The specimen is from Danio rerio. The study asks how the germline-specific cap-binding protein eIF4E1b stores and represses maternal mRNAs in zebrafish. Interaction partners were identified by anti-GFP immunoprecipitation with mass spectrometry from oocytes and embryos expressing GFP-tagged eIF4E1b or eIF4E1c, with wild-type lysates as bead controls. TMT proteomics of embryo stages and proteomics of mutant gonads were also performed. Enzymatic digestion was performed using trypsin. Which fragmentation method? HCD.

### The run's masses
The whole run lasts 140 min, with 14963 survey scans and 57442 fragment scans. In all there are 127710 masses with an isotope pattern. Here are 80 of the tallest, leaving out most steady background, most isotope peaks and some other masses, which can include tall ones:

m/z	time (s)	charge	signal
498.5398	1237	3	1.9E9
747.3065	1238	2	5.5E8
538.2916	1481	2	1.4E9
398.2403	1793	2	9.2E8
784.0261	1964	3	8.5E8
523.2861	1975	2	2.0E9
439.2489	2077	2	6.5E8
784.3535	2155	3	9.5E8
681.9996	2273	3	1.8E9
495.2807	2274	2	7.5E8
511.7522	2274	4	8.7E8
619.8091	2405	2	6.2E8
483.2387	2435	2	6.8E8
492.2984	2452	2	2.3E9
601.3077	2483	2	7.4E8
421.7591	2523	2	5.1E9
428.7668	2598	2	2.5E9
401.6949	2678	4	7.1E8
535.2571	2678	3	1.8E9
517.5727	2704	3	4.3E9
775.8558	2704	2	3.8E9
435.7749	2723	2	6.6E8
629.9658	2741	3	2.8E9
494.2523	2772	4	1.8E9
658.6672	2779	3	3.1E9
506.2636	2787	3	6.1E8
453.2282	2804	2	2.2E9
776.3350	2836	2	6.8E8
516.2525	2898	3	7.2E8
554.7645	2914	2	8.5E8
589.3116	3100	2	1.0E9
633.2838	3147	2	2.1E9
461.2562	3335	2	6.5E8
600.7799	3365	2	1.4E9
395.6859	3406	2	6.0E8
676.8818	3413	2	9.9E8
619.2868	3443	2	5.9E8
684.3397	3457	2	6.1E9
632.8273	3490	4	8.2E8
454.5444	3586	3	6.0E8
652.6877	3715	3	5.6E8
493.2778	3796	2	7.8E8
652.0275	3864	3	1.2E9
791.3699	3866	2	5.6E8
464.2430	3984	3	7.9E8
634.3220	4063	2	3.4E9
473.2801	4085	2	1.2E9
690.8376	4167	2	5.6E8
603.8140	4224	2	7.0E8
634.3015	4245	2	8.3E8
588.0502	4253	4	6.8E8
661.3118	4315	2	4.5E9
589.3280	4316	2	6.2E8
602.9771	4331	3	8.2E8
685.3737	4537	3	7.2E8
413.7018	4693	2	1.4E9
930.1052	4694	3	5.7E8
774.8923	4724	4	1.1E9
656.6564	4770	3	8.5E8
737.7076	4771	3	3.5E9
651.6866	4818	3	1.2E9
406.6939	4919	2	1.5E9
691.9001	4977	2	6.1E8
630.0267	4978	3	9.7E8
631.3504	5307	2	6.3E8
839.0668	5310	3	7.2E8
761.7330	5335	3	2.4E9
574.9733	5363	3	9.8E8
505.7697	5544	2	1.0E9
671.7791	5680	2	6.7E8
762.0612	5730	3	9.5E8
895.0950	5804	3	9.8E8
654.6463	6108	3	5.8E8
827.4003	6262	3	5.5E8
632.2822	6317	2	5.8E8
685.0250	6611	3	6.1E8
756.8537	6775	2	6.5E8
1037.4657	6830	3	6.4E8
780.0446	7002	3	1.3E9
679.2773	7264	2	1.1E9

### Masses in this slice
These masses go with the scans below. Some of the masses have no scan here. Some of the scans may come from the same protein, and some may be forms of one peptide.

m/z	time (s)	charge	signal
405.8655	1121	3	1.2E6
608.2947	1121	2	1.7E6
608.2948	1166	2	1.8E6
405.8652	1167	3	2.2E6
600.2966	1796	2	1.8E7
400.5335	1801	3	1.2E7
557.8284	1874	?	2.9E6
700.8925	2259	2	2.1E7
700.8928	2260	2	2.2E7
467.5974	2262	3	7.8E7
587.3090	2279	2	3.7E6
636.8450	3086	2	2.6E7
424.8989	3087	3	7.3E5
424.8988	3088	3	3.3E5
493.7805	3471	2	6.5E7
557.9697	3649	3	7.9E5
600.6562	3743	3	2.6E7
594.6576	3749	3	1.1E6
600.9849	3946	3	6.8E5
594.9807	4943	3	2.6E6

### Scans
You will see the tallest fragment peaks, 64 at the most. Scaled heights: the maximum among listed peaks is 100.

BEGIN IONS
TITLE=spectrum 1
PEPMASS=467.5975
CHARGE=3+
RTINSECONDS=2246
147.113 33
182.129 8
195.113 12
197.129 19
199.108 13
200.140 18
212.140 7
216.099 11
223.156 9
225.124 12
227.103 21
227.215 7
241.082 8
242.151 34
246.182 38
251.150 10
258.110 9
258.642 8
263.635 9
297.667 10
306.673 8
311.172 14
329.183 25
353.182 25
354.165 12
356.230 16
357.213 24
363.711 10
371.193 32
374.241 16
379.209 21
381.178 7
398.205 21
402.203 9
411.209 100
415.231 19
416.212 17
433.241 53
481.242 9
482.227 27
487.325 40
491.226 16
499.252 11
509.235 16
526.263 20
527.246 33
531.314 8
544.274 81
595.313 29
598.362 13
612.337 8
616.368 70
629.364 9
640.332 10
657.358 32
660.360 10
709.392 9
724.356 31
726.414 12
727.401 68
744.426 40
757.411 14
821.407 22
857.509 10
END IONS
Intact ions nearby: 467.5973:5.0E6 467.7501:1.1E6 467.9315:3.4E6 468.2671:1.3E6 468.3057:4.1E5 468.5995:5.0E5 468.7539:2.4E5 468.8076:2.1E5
Labelled peaks: 147.113 -> y1, 182.129 -> b2-H2O, 200.140 -> b2, 216.099 -> internal-SQ, 242.151 -> internal-QL, 246.182 -> y2, 258.110 -> internal-QE, 263.635 -> b5-H2O²⁺, 311.172 -> b3-H2O, 329.183 -> b3, 353.182 -> internal-LQE-H2O, 356.230 -> y3-H2O, 357.213 -> y3-NH3, 363.711 -> y6-H2O²⁺, 371.193 -> internal-LQE, 374.241 -> y3, 398.205 -> b4-H2O, 416.212 -> b4, 487.325 -> y4, 499.252 -> internal-QLQE, 526.263 -> b5-H2O, 527.246 -> b5-NH3, 544.274 -> b5, 598.362 -> y5-H2O, 616.368 -> y5, 629.364 -> a6, 640.332 -> b6-NH3, 657.358 -> b6, 726.414 -> y6-H2O, 727.401 -> y6-NH3, 744.426 -> y6, 857.509 -> y7
Candidate: KAESQLQELQVK [99%]
Protein: Myosin-9a isoform X1 (myh9a, A0A8M2BD16)

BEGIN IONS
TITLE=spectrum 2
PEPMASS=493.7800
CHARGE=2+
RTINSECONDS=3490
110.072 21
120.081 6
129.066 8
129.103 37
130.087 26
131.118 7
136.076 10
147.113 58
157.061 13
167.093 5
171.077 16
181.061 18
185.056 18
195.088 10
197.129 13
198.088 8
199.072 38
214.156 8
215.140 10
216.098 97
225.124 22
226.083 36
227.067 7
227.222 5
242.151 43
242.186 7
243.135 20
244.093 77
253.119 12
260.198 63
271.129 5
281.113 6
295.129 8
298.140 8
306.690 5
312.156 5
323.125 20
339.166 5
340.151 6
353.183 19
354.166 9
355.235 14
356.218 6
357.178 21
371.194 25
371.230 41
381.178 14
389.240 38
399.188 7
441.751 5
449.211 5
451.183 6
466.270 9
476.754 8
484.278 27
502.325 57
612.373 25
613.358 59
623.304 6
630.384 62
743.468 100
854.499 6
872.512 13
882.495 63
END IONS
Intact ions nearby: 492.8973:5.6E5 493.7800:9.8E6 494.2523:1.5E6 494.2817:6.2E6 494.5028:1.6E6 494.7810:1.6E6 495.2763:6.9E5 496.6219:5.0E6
Labelled peaks: 129.103 -> y1-H2O, 130.087 -> y1-NH3, 147.113 -> y1, 214.156 -> internal-LQ-CO, 215.140 -> internal-EL-CO, 216.098 -> a2, 225.124 -> internal-EL-H2O, 226.083 -> b2-H2O, 227.067 -> b2-NH3, 242.151 -> internal-LQ, 242.186 -> y2-H2O, 243.135 -> internal-EL, 244.093 -> b2, 260.198 -> y2, 306.690 -> y5-H2O²⁺, 339.166 -> b3-H2O, 340.151 -> b3-NH3, 353.183 -> internal-ELQ-H2O, 355.235 -> internal-LQI, 356.218 -> internal-IEL, 357.178 -> b3, 371.194 -> internal-ELQ, 371.230 -> y3-H2O, 389.240 -> y3, 484.278 -> internal-ELQI, 502.325 -> y4, 612.373 -> y5-H2O, 613.358 -> y5-NH3, 630.384 -> y5, 743.468 -> y6, 854.499 -> y7-H2O, 872.512 -> y7
Candidate: NELQIELK [99%]
Protein: Myosin-9a isoform X1 (myh9a, A0A8M2BD16)

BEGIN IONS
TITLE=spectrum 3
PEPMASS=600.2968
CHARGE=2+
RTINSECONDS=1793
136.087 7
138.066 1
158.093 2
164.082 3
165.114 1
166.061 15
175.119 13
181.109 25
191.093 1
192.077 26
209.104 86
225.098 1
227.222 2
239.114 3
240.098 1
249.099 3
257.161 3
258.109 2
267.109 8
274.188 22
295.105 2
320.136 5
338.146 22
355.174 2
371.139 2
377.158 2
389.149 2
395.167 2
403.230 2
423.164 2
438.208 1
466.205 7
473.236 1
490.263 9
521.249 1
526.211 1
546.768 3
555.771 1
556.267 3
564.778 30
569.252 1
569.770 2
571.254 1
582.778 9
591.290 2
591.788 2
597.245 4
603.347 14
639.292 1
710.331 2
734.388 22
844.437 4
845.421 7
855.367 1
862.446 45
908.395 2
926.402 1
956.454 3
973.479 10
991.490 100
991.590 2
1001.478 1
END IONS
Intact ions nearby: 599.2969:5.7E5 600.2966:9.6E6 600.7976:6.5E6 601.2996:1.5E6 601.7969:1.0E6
Labelled peaks: 158.093 -> y1-NH3, 175.119 -> y1, 181.109 -> a2, 191.093 -> b2-H2O, 209.104 -> b2, 239.114 -> internal-HE-CO, 240.098 -> internal-EQ-H2O, 249.099 -> internal-HE-H2O, 257.161 -> y2-NH3, 258.109 -> internal-EQ, 267.109 -> internal-HE, 274.188 -> y2, 320.136 -> b3-H2O, 338.146 -> b3, 371.139 -> internal-EQM-H2O, 377.158 -> internal-HEQ-H2O, 389.149 -> internal-EQM, 395.167 -> internal-HEQ, 403.230 -> y3, 438.208 -> a4, 466.205 -> b4, 473.236 -> y4-NH3, 490.263 -> y4, 526.211 -> internal-HEQM, 555.771 -> y9-H2O²⁺, 556.267 -> y9-NH3²⁺, 564.778 -> y9²⁺, 569.252 -> a5, 591.290 -> precursor-H2O²⁺, 591.788 -> precursor-NH3²⁺, 597.245 -> b5, 603.347 -> y5, 710.331 -> b6, 734.388 -> y6, 844.437 -> y7-H2O, 845.421 -> y7-NH3, 862.446 -> y7, 908.395 -> b8-H2O, 926.402 -> b8, 973.479 -> y8-H2O, 991.490 -> y8
Candidate: AHEQMLSEVR [99%]
Protein: Myosin-9a isoform X1 (myh9a, A0A8M2BD16)

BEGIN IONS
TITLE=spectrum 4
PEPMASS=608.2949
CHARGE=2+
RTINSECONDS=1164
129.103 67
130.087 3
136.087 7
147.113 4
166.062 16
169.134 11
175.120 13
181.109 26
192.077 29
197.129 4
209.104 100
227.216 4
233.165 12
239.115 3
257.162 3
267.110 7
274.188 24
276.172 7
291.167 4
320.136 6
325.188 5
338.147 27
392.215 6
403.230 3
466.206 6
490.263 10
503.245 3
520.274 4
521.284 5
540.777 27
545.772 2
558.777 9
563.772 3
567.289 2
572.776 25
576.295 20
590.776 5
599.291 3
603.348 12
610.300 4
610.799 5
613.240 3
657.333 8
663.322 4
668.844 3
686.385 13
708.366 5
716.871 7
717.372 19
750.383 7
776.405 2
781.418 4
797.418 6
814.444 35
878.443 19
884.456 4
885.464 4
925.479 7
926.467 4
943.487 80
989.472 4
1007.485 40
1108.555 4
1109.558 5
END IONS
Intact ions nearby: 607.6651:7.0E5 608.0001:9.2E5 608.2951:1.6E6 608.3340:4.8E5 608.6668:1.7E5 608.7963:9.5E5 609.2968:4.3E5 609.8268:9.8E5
Compared with scan 3, the neutral mass is about 16.00 Da heavier. Shared peaks include scan 3's b2, b3, b4, y1, y2, y3, y4 and y5. Moved by the same mass, divided by the ion's charge: that scan's b5 to 613.240, y6 to 750.383, y7 to 878.443, y8 to 1007.485, y9²⁺ to 572.776.
Labelled peaks: 175.120 -> y1, 181.109 -> a2, 209.104 -> b2, 239.115 -> internal-HE-CO, 257.162 -> y2-NH3, 267.110 -> internal-HE, 274.188 -> y2, 320.136 -> b3-H2O, 338.147 -> b3, 403.230 -> y3, 466.206 -> b4, 490.263 -> y4, 540.777 -> y9-CH4SO²⁺, 563.772 -> y9-H2O²⁺, 572.776 -> y9²⁺, 576.295 -> precursor-CH4SO²⁺, 599.291 -> precursor-H2O²⁺, 603.348 -> y5, 613.240 -> b5, 686.385 -> y6-CH4SO, 750.383 -> y6, 814.444 -> y7-CH4SO, 878.443 -> y7, 943.487 -> y8-CH4SO, 989.472 -> y8-H2O, 1007.485 -> y8
Candidate: AHEQM(ox)LSEVR [99%]
Protein: Myosin-9a isoform X1 (myh9a, A0A8M2BD16)

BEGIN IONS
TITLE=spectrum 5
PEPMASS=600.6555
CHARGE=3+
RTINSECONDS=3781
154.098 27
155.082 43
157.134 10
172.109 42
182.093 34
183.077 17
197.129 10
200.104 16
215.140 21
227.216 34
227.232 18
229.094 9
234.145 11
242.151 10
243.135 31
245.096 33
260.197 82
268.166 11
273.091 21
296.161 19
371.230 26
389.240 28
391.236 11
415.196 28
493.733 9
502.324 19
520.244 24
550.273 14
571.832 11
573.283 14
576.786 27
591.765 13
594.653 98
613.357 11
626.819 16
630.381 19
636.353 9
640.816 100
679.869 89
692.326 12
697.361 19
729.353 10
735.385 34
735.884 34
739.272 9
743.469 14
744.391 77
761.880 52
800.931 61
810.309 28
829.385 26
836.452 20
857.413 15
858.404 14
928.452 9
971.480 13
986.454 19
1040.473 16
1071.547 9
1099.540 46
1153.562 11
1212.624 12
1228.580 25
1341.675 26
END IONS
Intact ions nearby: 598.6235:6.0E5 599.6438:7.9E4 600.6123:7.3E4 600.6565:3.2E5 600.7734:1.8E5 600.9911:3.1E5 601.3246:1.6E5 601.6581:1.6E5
Against scan 2, the neutral mass is about 813.40 Da heavier. Recurring here: that scan's y2, y3, y4, y5 and y6.
Labelled peaks: 172.109 -> a2, 182.093 -> b2-H2O, 183.077 -> b2-NH3, 200.104 -> b2, 215.140 -> internal-LE-CO, 242.151 -> internal-LQ, 243.135 -> internal-LE, 260.197 -> y2, 296.161 -> b3-NH3, 371.230 -> y3-H2O, 389.240 -> y3, 502.324 -> y4, 520.244 -> b9-H2O²⁺, 571.832 -> y9²⁺, 576.786 -> b10-H2O²⁺, 594.653 -> precursor-H2O³⁺, 613.357 -> y5-NH3, 630.381 -> y5, 636.353 -> y10²⁺, 640.816 -> b11-H2O²⁺, 679.869 -> y11²⁺, 697.361 -> b12-H2O²⁺, 735.385 -> y12-H2O²⁺, 735.884 -> y12-NH3²⁺, 743.469 -> y6, 744.391 -> y12²⁺, 761.880 -> b13-H2O²⁺, 800.931 -> y13²⁺, 836.452 -> y14²⁺, 928.452 -> b8, 1040.473 -> b9-NH3
Candidate: QALESERNELQIELK [99%]
Protein: Myosin-9a isoform X1 (myh9a, A0A8M2BD16)

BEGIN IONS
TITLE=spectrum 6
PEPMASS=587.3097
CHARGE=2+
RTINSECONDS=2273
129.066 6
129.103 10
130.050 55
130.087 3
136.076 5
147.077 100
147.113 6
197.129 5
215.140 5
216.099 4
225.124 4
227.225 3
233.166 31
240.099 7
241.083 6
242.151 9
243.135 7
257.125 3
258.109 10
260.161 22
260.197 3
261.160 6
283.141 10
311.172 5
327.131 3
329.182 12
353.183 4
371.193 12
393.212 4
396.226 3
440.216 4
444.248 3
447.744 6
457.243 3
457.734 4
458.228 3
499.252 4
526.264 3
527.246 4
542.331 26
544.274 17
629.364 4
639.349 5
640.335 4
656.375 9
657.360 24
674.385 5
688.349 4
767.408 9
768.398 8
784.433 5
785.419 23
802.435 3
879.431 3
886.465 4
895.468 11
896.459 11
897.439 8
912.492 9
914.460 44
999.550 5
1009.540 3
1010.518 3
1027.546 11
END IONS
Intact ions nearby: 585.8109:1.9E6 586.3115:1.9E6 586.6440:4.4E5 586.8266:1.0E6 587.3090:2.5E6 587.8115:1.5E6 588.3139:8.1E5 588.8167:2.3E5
Compared with scan 1, this peptide measures about 227.17 Da lighter. Shared peaks include scan 1's b3, b5 and b6. Shifted by that mass: scan 1's y3 to 147.077 (y1 here), y4 to 260.161 (y2 here).
Labelled peaks: 129.066 -> y1-H2O, 130.050 -> y1-NH3, 147.077 -> y1, 216.099 -> internal-SQ, 240.099 -> internal-QE-H2O, 242.151 -> y2-H2O, 243.135 -> y2-NH3, 258.109 -> internal-QE, 260.161 -> y2, 311.172 -> b3-H2O, 329.182 -> b3, 371.193 -> y3-H2O, 393.212 -> b7²⁺, 457.243 -> internal-SQLQ, 457.734 -> b8²⁺, 458.228 -> internal-ESQL, 499.252 -> y4-H2O, 526.264 -> b5-H2O, 527.246 -> b5-NH3, 544.274 -> b5, 629.364 -> a6, 639.349 -> b6-H2O, 640.335 -> b6-NH3, 657.360 -> b6, 767.408 -> b7-H2O, 768.398 -> b7-NH3, 785.419 -> b7, 886.465 -> a8, 897.439 -> b8-NH3, 914.460 -> b8, 999.550 -> a9, 1009.540 -> b9-H2O, 1010.518 -> b9-NH3, 1027.546 -> b9
Candidate: KAESQLQELQ [98%]
Protein: Myosin-9a isoform X1 (myh9a, A0A8M2BD16)

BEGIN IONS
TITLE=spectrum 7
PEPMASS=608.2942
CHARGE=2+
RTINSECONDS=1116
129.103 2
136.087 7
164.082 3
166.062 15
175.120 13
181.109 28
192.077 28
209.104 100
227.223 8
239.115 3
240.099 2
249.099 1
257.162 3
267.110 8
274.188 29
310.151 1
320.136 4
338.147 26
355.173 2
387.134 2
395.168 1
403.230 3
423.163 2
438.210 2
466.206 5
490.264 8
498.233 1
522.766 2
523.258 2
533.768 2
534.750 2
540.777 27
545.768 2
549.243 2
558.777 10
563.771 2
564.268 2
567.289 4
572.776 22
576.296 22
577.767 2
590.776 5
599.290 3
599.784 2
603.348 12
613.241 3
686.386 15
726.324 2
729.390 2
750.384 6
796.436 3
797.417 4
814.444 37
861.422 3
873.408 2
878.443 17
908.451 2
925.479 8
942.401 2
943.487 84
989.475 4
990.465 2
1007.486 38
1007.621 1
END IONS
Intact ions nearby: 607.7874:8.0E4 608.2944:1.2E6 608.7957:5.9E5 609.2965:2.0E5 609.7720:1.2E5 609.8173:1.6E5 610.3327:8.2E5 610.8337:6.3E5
Same precursor as scan 4. Shared peaks include that scan's y2, y3, y4, y5, y6, y7, y8 and y9²⁺.
Labelled peaks: 175.120 -> y1, 181.109 -> a2, 209.104 -> b2, 239.115 -> internal-HE-CO, 249.099 -> internal-HE-H2O, 257.162 -> y2-NH3, 267.110 -> internal-HE, 274.188 -> y2, 310.151 -> a3, 320.136 -> b3-H2O, 338.147 -> b3, 395.168 -> internal-HEQ, 403.230 -> y3, 438.210 -> a4, 466.206 -> b4, 490.264 -> y4, 540.777 -> y9-CH4SO²⁺, 549.243 -> b5-CH4SO, 563.771 -> y9-H2O²⁺, 564.268 -> y9-NH3²⁺, 572.776 -> y9²⁺, 576.296 -> precursor-CH4SO²⁺, 599.290 -> precursor-H2O²⁺, 599.784 -> precursor-NH3²⁺, 603.348 -> y5, 613.241 -> b5, 686.386 -> y6-CH4SO, 726.324 -> b6, 750.384 -> y6, 814.444 -> y7-CH4SO, 861.422 -> y7-NH3, 878.443 -> y7, 942.401 -> b8, 943.487 -> y8-CH4SO, 989.475 -> y8-H2O, 990.465 -> y8-NH3, 1007.486 -> y8
Candidate: AHEQM(ox)LSEVR [99%]
Protein: Myosin-9a isoform X1 (myh9a, A0A8M2BD16)

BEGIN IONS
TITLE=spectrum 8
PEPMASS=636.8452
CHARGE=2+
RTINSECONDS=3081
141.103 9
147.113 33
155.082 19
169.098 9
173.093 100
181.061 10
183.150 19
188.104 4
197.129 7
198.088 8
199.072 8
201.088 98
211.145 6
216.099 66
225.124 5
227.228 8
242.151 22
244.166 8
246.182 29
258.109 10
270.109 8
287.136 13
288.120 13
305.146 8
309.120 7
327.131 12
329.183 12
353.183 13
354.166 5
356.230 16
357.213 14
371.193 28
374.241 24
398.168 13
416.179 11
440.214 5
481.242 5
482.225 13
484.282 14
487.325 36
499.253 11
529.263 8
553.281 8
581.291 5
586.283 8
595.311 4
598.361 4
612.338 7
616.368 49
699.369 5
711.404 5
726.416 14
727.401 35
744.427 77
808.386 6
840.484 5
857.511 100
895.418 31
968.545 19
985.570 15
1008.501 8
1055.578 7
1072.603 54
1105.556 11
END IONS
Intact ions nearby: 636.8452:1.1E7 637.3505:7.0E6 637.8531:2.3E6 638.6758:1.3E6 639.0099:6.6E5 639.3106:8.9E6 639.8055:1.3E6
Relative to scan 1, the neutral mass is about 128.09 Da lighter. Shared peaks include that scan's y1, y2, y3, y4, y5, y6 and y7. Shifted by that mass: that scan's b3 to 201.088 (b2 here), b4 to 288.120 (b3 here), b5 to 416.179 (b4 here), b6 to 529.263 (b5 here).
Labelled peaks: 147.113 -> y1, 173.093 -> a2, 188.104 -> internal-SQ-CO, 198.088 -> internal-SQ-H2O, 201.088 -> b2, 216.099 -> internal-SQ, 242.151 -> internal-QL, 246.182 -> y2, 258.109 -> internal-QE, 270.109 -> b3-H2O, 288.120 -> b3, 329.183 -> internal-SQL, 353.183 -> internal-LQE-H2O, 356.230 -> y3-H2O, 357.213 -> y3-NH3, 371.193 -> internal-LQE, 374.241 -> y3, 398.168 -> b4-H2O, 416.179 -> b4, 484.282 -> y8-H2O²⁺, 487.325 -> y4, 499.253 -> internal-QLQE, 529.263 -> b5, 598.361 -> y5-H2O, 616.368 -> y5, 726.416 -> y6-H2O, 727.401 -> y6-NH3, 744.427 -> y6, 840.484 -> y7-NH3, 857.511 -> y7, 968.545 -> y8-NH3, 985.570 -> y8, 1055.578 -> y9-NH3, 1072.603 -> y9
Candidate: AESQLQELQVK [99%]
Protein: Myosin-9a isoform X1 (myh9a, A0A8M2BD16)

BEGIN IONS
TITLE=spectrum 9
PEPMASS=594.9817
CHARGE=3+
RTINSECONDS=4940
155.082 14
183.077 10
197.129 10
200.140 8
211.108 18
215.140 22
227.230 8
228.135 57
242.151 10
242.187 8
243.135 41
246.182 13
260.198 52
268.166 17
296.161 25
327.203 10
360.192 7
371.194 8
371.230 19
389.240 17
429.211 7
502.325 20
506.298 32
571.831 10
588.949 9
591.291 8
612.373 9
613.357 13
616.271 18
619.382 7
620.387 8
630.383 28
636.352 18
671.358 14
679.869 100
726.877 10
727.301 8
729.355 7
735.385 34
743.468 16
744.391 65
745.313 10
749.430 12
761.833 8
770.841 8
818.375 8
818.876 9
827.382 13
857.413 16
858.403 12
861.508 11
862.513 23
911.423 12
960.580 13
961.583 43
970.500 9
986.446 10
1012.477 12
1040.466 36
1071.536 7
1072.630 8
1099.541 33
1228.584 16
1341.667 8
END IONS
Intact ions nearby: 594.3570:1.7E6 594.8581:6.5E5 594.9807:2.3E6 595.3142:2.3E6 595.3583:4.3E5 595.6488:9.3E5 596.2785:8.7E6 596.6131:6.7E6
Compared with scan 5, this peptide measures about 17.02 Da lighter. Shared peaks include scan 5's y3, y4, y5, y6, y9²⁺, y10²⁺, y11²⁺ and y12²⁺. Moved by the same mass: scan 5's b2 to 183.077, b8 to 911.423.
Labelled peaks: 155.082 -> a2, 183.077 -> b2, 215.140 -> internal-LE-CO, 242.151 -> internal-LQ, 242.187 -> y2-H2O, 243.135 -> internal-LE, 260.198 -> y2, 268.166 -> a3, 296.161 -> b3, 371.194 -> internal-ELQ, 371.230 -> y3-H2O, 389.240 -> y3, 502.325 -> y4, 571.831 -> y9²⁺, 612.373 -> y5-H2O, 613.357 -> y5-NH3, 630.383 -> y5, 636.352 -> y10²⁺, 671.358 -> y11-NH3²⁺, 679.869 -> y11²⁺, 735.385 -> y12-H2O²⁺, 743.468 -> y6, 744.391 -> y12²⁺, 911.423 -> b8, 1012.477 -> a9, 1040.466 -> b9
Candidate: (pyro)-QALESERNELQIELK [99%]
Protein: Myosin-9a isoform X1 (myh9a, A0A8M2BD16)
Probable co-eluting peptide: VQVLELPYVK (2+), giving 228.135 -> b2, 246.182 -> y2, 327.203 -> b3, 506.298 -> y4, 619.382 -> y5, 861.508 -> y7, 960.580 -> y8

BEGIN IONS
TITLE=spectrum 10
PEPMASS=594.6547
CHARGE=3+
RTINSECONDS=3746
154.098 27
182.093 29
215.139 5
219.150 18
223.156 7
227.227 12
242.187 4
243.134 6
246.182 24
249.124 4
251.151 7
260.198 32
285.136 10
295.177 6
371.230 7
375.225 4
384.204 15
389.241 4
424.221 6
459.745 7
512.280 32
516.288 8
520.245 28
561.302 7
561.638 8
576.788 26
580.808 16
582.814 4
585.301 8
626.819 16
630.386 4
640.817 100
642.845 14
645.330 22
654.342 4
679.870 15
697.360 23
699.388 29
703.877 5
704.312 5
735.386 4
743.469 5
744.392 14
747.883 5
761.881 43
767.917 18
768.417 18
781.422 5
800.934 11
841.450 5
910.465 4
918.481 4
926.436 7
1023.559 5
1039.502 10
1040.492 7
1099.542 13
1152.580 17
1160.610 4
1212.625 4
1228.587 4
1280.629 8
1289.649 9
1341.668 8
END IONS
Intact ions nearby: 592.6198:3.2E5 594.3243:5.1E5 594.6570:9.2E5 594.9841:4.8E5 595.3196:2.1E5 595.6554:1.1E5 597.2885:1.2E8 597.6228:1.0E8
Labelled peaks: none
Candidate: unidentified

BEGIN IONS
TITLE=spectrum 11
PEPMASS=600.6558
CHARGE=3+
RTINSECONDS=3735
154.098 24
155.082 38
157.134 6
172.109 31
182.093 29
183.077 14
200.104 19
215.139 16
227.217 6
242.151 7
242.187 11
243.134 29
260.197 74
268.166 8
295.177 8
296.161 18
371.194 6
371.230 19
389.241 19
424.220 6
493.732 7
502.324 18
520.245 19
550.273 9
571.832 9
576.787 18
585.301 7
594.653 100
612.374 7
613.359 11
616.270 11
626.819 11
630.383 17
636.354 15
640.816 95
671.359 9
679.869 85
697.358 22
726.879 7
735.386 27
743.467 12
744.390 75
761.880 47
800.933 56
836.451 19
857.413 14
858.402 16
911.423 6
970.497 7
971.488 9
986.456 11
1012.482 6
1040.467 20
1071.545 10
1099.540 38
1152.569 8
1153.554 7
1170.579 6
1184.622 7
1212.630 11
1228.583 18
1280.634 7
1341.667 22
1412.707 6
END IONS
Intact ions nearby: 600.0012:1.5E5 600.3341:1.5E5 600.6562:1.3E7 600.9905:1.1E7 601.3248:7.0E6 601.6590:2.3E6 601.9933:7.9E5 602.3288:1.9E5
Same precursor as scan 5. The peaks in common include scan 5's y5, y6, y9²⁺, y10²⁺, y11²⁺, y12²⁺, y13²⁺ and y14²⁺.
Labelled peaks: 172.109 -> a2, 182.093 -> b2-H2O, 183.077 -> b2-NH3, 200.104 -> b2, 215.139 -> internal-LE-CO, 242.151 -> internal-LQ, 242.187 -> y2-H2O, 243.134 -> internal-LE, 260.197 -> y2, 295.177 -> b3-H2O, 296.161 -> b3-NH3, 371.194 -> internal-ELQ, 371.230 -> y3-H2O, 389.241 -> y3, 424.220 -> b4-H2O, 502.324 -> y4, 520.245 -> b9-H2O²⁺, 571.832 -> y9²⁺, 576.787 -> b10-H2O²⁺, 594.653 -> precursor-H2O³⁺, 612.374 -> y5-H2O, 613.359 -> y5-NH3, 630.383 -> y5, 636.354 -> y10²⁺, 640.816 -> b11-H2O²⁺, 671.359 -> y11-NH3²⁺, 679.869 -> y11²⁺, 697.358 -> b12-H2O²⁺, 735.386 -> y12-H2O²⁺, 743.467 -> y6, 744.390 -> y12²⁺, 761.880 -> b13-H2O²⁺, 800.933 -> y13²⁺, 836.451 -> y14²⁺, 911.423 -> b8-NH3, 1040.467 -> b9-NH3, 1152.569 -> b10-H2O, 1153.554 -> b10-NH3, 1170.579 -> b10, 1280.634 -> b11-H2O
Candidate: QALESERNELQIELK [99%]
Protein: Myosin-9a isoform X1 (myh9a, A0A8M2BD16)

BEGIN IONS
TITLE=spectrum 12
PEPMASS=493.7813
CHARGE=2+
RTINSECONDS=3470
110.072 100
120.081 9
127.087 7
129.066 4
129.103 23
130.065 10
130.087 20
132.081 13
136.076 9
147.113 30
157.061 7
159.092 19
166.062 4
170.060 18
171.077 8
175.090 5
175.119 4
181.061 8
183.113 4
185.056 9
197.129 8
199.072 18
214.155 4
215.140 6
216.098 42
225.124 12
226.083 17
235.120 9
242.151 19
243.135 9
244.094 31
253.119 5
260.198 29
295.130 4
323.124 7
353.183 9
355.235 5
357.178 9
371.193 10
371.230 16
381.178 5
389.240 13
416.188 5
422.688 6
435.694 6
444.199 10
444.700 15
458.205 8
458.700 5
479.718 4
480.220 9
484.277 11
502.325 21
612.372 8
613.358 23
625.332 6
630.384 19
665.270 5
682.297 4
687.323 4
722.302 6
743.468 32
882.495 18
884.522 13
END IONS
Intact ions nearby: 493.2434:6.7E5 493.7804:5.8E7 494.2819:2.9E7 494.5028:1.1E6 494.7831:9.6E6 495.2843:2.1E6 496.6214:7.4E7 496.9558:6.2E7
Same precursor as scan 2 and at about the same time. Recurring here: scan 2's b2, b3, y1, y2, y3, y4, y5 and y6.
Labelled peaks: 129.103 -> y1-H2O, 130.087 -> y1-NH3, 147.113 -> y1, 216.098 -> a2, 226.083 -> b2-H2O, 244.094 -> b2, 260.198 -> y2, 353.183 -> internal-ELQ-H2O, 355.235 -> internal-LQI, 357.178 -> b3, 371.193 -> internal-ELQ, 371.230 -> y3-H2O, 389.240 -> y3, 484.277 -> internal-ELQI, 502.325 -> y4, 612.372 -> y5-H2O, 613.358 -> y5-NH3, 630.384 -> y5, 743.468 -> y6
Candidate: NELQIELK [99%]
Protein: Myosin-9a isoform X1 (myh9a, A0A8M2BD16)

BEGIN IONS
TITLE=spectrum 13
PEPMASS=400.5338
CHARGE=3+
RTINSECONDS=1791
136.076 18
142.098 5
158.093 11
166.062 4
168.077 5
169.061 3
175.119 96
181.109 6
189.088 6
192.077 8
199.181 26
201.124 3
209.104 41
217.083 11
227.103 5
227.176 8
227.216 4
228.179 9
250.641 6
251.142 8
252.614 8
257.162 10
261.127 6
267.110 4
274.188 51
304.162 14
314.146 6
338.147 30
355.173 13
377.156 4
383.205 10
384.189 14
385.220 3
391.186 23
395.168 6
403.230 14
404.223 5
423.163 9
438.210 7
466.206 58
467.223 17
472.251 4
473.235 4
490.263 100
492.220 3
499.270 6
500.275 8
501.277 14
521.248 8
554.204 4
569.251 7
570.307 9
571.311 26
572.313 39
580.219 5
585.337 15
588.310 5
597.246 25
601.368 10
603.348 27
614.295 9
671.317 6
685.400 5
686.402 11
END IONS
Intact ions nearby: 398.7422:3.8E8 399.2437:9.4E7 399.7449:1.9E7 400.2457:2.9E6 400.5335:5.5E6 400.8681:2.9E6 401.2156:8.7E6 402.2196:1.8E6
The same neutral mass as scan 3, in a different charge state and at about the same time. The peaks in common include scan 3's b3, b4, b5, y1, y2, y3, y4 and y5.
Labelled peaks: 158.093 -> y1-NH3, 175.119 -> y1, 181.109 -> a2, 189.088 -> internal-SE-CO, 201.124 -> internal-LS, 209.104 -> b2, 217.083 -> internal-SE, 257.162 -> y2-NH3, 267.110 -> internal-HE, 274.188 -> y2, 338.147 -> b3, 377.156 -> internal-HEQ-H2O, 385.220 -> y3-H2O, 395.168 -> internal-HEQ, 403.230 -> y3, 438.210 -> a4, 466.206 -> b4, 472.251 -> y4-H2O, 473.235 -> y4-NH3, 490.263 -> y4, 569.251 -> a5, 580.219 -> b5-NH3, 585.337 -> y5-H2O, 597.246 -> b5, 603.348 -> y5
Candidate: AHEQMLSEVR [99%]
Protein: Myosin-9a isoform X1 (myh9a, A0A8M2BD16)

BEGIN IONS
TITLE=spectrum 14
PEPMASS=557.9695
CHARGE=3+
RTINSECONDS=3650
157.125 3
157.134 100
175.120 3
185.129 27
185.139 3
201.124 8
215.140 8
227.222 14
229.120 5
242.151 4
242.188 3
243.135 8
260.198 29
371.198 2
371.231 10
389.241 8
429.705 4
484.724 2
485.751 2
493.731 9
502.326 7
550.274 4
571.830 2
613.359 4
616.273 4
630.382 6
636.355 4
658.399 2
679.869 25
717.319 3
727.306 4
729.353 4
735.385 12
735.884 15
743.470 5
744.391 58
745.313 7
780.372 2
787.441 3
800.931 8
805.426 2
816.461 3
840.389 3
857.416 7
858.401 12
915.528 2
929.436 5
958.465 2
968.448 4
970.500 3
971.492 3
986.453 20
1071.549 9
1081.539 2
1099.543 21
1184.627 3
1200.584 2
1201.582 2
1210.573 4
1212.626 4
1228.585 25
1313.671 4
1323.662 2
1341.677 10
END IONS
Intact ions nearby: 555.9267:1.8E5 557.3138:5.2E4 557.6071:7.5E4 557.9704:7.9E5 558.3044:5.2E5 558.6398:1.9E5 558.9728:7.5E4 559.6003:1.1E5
Relative to scan 5, the neutral mass is about 128.06 Da lighter. Recurring here: scan 5's y4, y5, y6, y9²⁺, y10²⁺, y11²⁺, y12²⁺ and y13²⁺.
Labelled peaks: 157.134 -> a2, 185.129 -> b2, 215.140 -> internal-LE-CO, 242.151 -> internal-LQ, 242.188 -> y2-H2O, 243.135 -> internal-LE, 260.198 -> y2, 371.231 -> y3-H2O, 389.241 -> y3, 502.326 -> y4, 571.830 -> y9²⁺, 613.359 -> y5-NH3, 630.382 -> y5, 636.355 -> y10²⁺, 679.869 -> y11²⁺, 735.385 -> y12-H2O²⁺, 735.884 -> y12-NH3²⁺, 743.470 -> y6, 744.391 -> y12²⁺, 800.931 -> y13²⁺, 929.436 -> b8
Candidate: ALESERNELQIELK [99%]
Protein: Myosin-9a isoform X1 (myh9a, A0A8M2BD16)

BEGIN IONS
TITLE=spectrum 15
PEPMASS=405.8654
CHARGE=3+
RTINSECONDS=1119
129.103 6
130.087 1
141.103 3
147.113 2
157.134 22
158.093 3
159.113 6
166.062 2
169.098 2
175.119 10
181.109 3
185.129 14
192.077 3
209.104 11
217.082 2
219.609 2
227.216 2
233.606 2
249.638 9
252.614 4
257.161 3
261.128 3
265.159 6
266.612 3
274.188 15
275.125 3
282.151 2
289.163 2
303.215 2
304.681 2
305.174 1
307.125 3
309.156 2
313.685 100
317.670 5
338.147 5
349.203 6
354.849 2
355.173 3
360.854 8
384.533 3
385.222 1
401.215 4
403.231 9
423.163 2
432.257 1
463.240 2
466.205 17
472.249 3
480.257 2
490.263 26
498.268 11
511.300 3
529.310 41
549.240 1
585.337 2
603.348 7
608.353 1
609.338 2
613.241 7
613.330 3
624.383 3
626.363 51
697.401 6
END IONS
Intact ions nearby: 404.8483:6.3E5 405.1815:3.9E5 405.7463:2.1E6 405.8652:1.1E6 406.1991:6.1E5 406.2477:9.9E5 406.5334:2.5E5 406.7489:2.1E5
Same neutral mass as scan 7, in a different charge state and at about the same time. The peaks in common include scan 7's b3, b4, b5, y1, y2, y3, y4 and y5.
Labelled peaks: 158.093 -> y1-NH3, 175.119 -> y1, 181.109 -> a2, 209.104 -> b2, 233.606 -> b4²⁺, 257.161 -> y2-NH3, 274.188 -> y2, 307.125 -> b5²⁺, 338.147 -> b3, 384.533 -> precursor-CH4SO³⁺, 385.222 -> y3-H2O, 403.231 -> y3, 466.205 -> b4, 472.249 -> y4-H2O, 490.263 -> y4, 549.240 -> b5-CH4SO, 585.337 -> y5-H2O, 603.348 -> y5, 613.241 -> b5
Candidate: AHEQM(ox)LSEVR [99%]
Protein: Myosin-9a isoform X1 (myh9a, A0A8M2BD16)

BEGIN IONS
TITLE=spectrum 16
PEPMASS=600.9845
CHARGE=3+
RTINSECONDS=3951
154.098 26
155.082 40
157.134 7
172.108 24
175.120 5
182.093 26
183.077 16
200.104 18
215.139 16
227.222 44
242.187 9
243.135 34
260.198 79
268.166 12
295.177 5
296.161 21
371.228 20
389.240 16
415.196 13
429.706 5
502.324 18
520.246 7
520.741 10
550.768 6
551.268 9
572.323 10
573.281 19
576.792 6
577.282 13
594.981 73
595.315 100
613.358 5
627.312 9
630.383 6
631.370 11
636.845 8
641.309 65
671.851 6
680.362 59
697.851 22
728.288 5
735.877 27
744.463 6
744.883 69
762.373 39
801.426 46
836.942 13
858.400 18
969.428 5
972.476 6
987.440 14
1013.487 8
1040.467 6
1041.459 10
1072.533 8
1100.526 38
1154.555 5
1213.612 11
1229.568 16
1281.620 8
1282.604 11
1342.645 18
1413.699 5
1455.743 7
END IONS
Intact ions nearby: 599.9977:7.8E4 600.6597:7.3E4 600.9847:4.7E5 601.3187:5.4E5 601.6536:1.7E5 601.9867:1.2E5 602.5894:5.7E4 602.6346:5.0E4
Relative to scan 11, the neutral mass is about 0.99 Da heavier. Shared peaks include that scan's b2, y2, y3 and y4. Moved by the same mass, divided by the ion's charge: that scan's y5 to 631.370, y9²⁺ to 572.323, y10²⁺ to 636.845, y11²⁺ to 680.362, y12²⁺ to 744.883.
Labelled peaks: 172.108 -> a2, 182.093 -> b2-H2O, 183.077 -> b2-NH3, 200.104 -> b2, 215.139 -> internal-LE-CO, 242.187 -> y2-H2O, 243.135 -> internal-LE, 260.198 -> y2, 295.177 -> b3-H2O, 296.161 -> b3-NH3, 371.228 -> y3-H2O, 389.240 -> y3, 502.324 -> y4, 520.246 -> b9-H2O²⁺, 520.741 -> b9-NH3²⁺, 572.323 -> y9²⁺, 576.792 -> b10-H2O²⁺, 577.282 -> b10-NH3²⁺, 594.981 -> precursor-H2O³⁺, 595.315 -> precursor-NH3³⁺, 613.358 -> y5-H2O, 631.370 -> y5, 636.845 -> y10²⁺, 641.309 -> b11-H2O²⁺, 671.851 -> y11-NH3²⁺, 680.362 -> y11²⁺, 697.851 -> b12-H2O²⁺, 735.877 -> y12-H2O²⁺, 744.883 -> y12²⁺, 762.373 -> b13-H2O²⁺, 801.426 -> y13²⁺, 836.942 -> y14²⁺, 1040.467 -> b9-NH3, 1281.620 -> b11-H2O, 1282.604 -> b11-NH3
Candidate: QALESERNELQ(deam)IELK [60%] or QALESERN(deam)ELQIELK [35%]
Protein: Myosin-9a isoform X1 (myh9a, A0A8M2BD16)

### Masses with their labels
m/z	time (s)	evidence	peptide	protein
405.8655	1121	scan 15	AHEQM(ox)LSEVR	myh9a
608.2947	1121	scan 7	AHEQM(ox)LSEVR	myh9a
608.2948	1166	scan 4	AHEQM(ox)LSEVR	myh9a
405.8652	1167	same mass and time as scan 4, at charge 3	AHEQM(ox)LSEVR	myh9a
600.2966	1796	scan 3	AHEQMLSEVR	myh9a
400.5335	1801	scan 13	AHEQMLSEVR	myh9a
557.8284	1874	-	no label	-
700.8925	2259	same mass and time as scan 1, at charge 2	KAESQLQELQVK	myh9a
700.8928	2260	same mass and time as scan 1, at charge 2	KAESQLQELQVK	myh9a
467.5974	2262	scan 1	KAESQLQELQVK	myh9a
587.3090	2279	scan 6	KAESQLQELQ	myh9a
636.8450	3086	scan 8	AESQLQELQVK	myh9a
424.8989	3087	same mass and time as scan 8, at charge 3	AESQLQELQVK	myh9a
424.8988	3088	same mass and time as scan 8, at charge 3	AESQLQELQVK	myh9a
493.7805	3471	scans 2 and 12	NELQIELK	myh9a
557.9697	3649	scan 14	ALESERNELQIELK	myh9a
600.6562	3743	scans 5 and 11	QALESERNELQIELK	myh9a
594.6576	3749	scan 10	no label	-
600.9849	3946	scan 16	QALESERNELQ(deam)IELK (site uncertain)	myh9a
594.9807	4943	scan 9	(pyro)-QALESERNELQIELK	myh9a

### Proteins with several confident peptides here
- Scans 1, 2, 3, 4, 5, 6, 7, 8, 9, 11, 12, 13, 14, 15 and 16: 7 peptides of Myosin-9a isoform X1 (myh9a, A0A8M2BD16). These scans cover residues 1186-1195, 1224-1238 and 1253-1264 of its 1961 residues.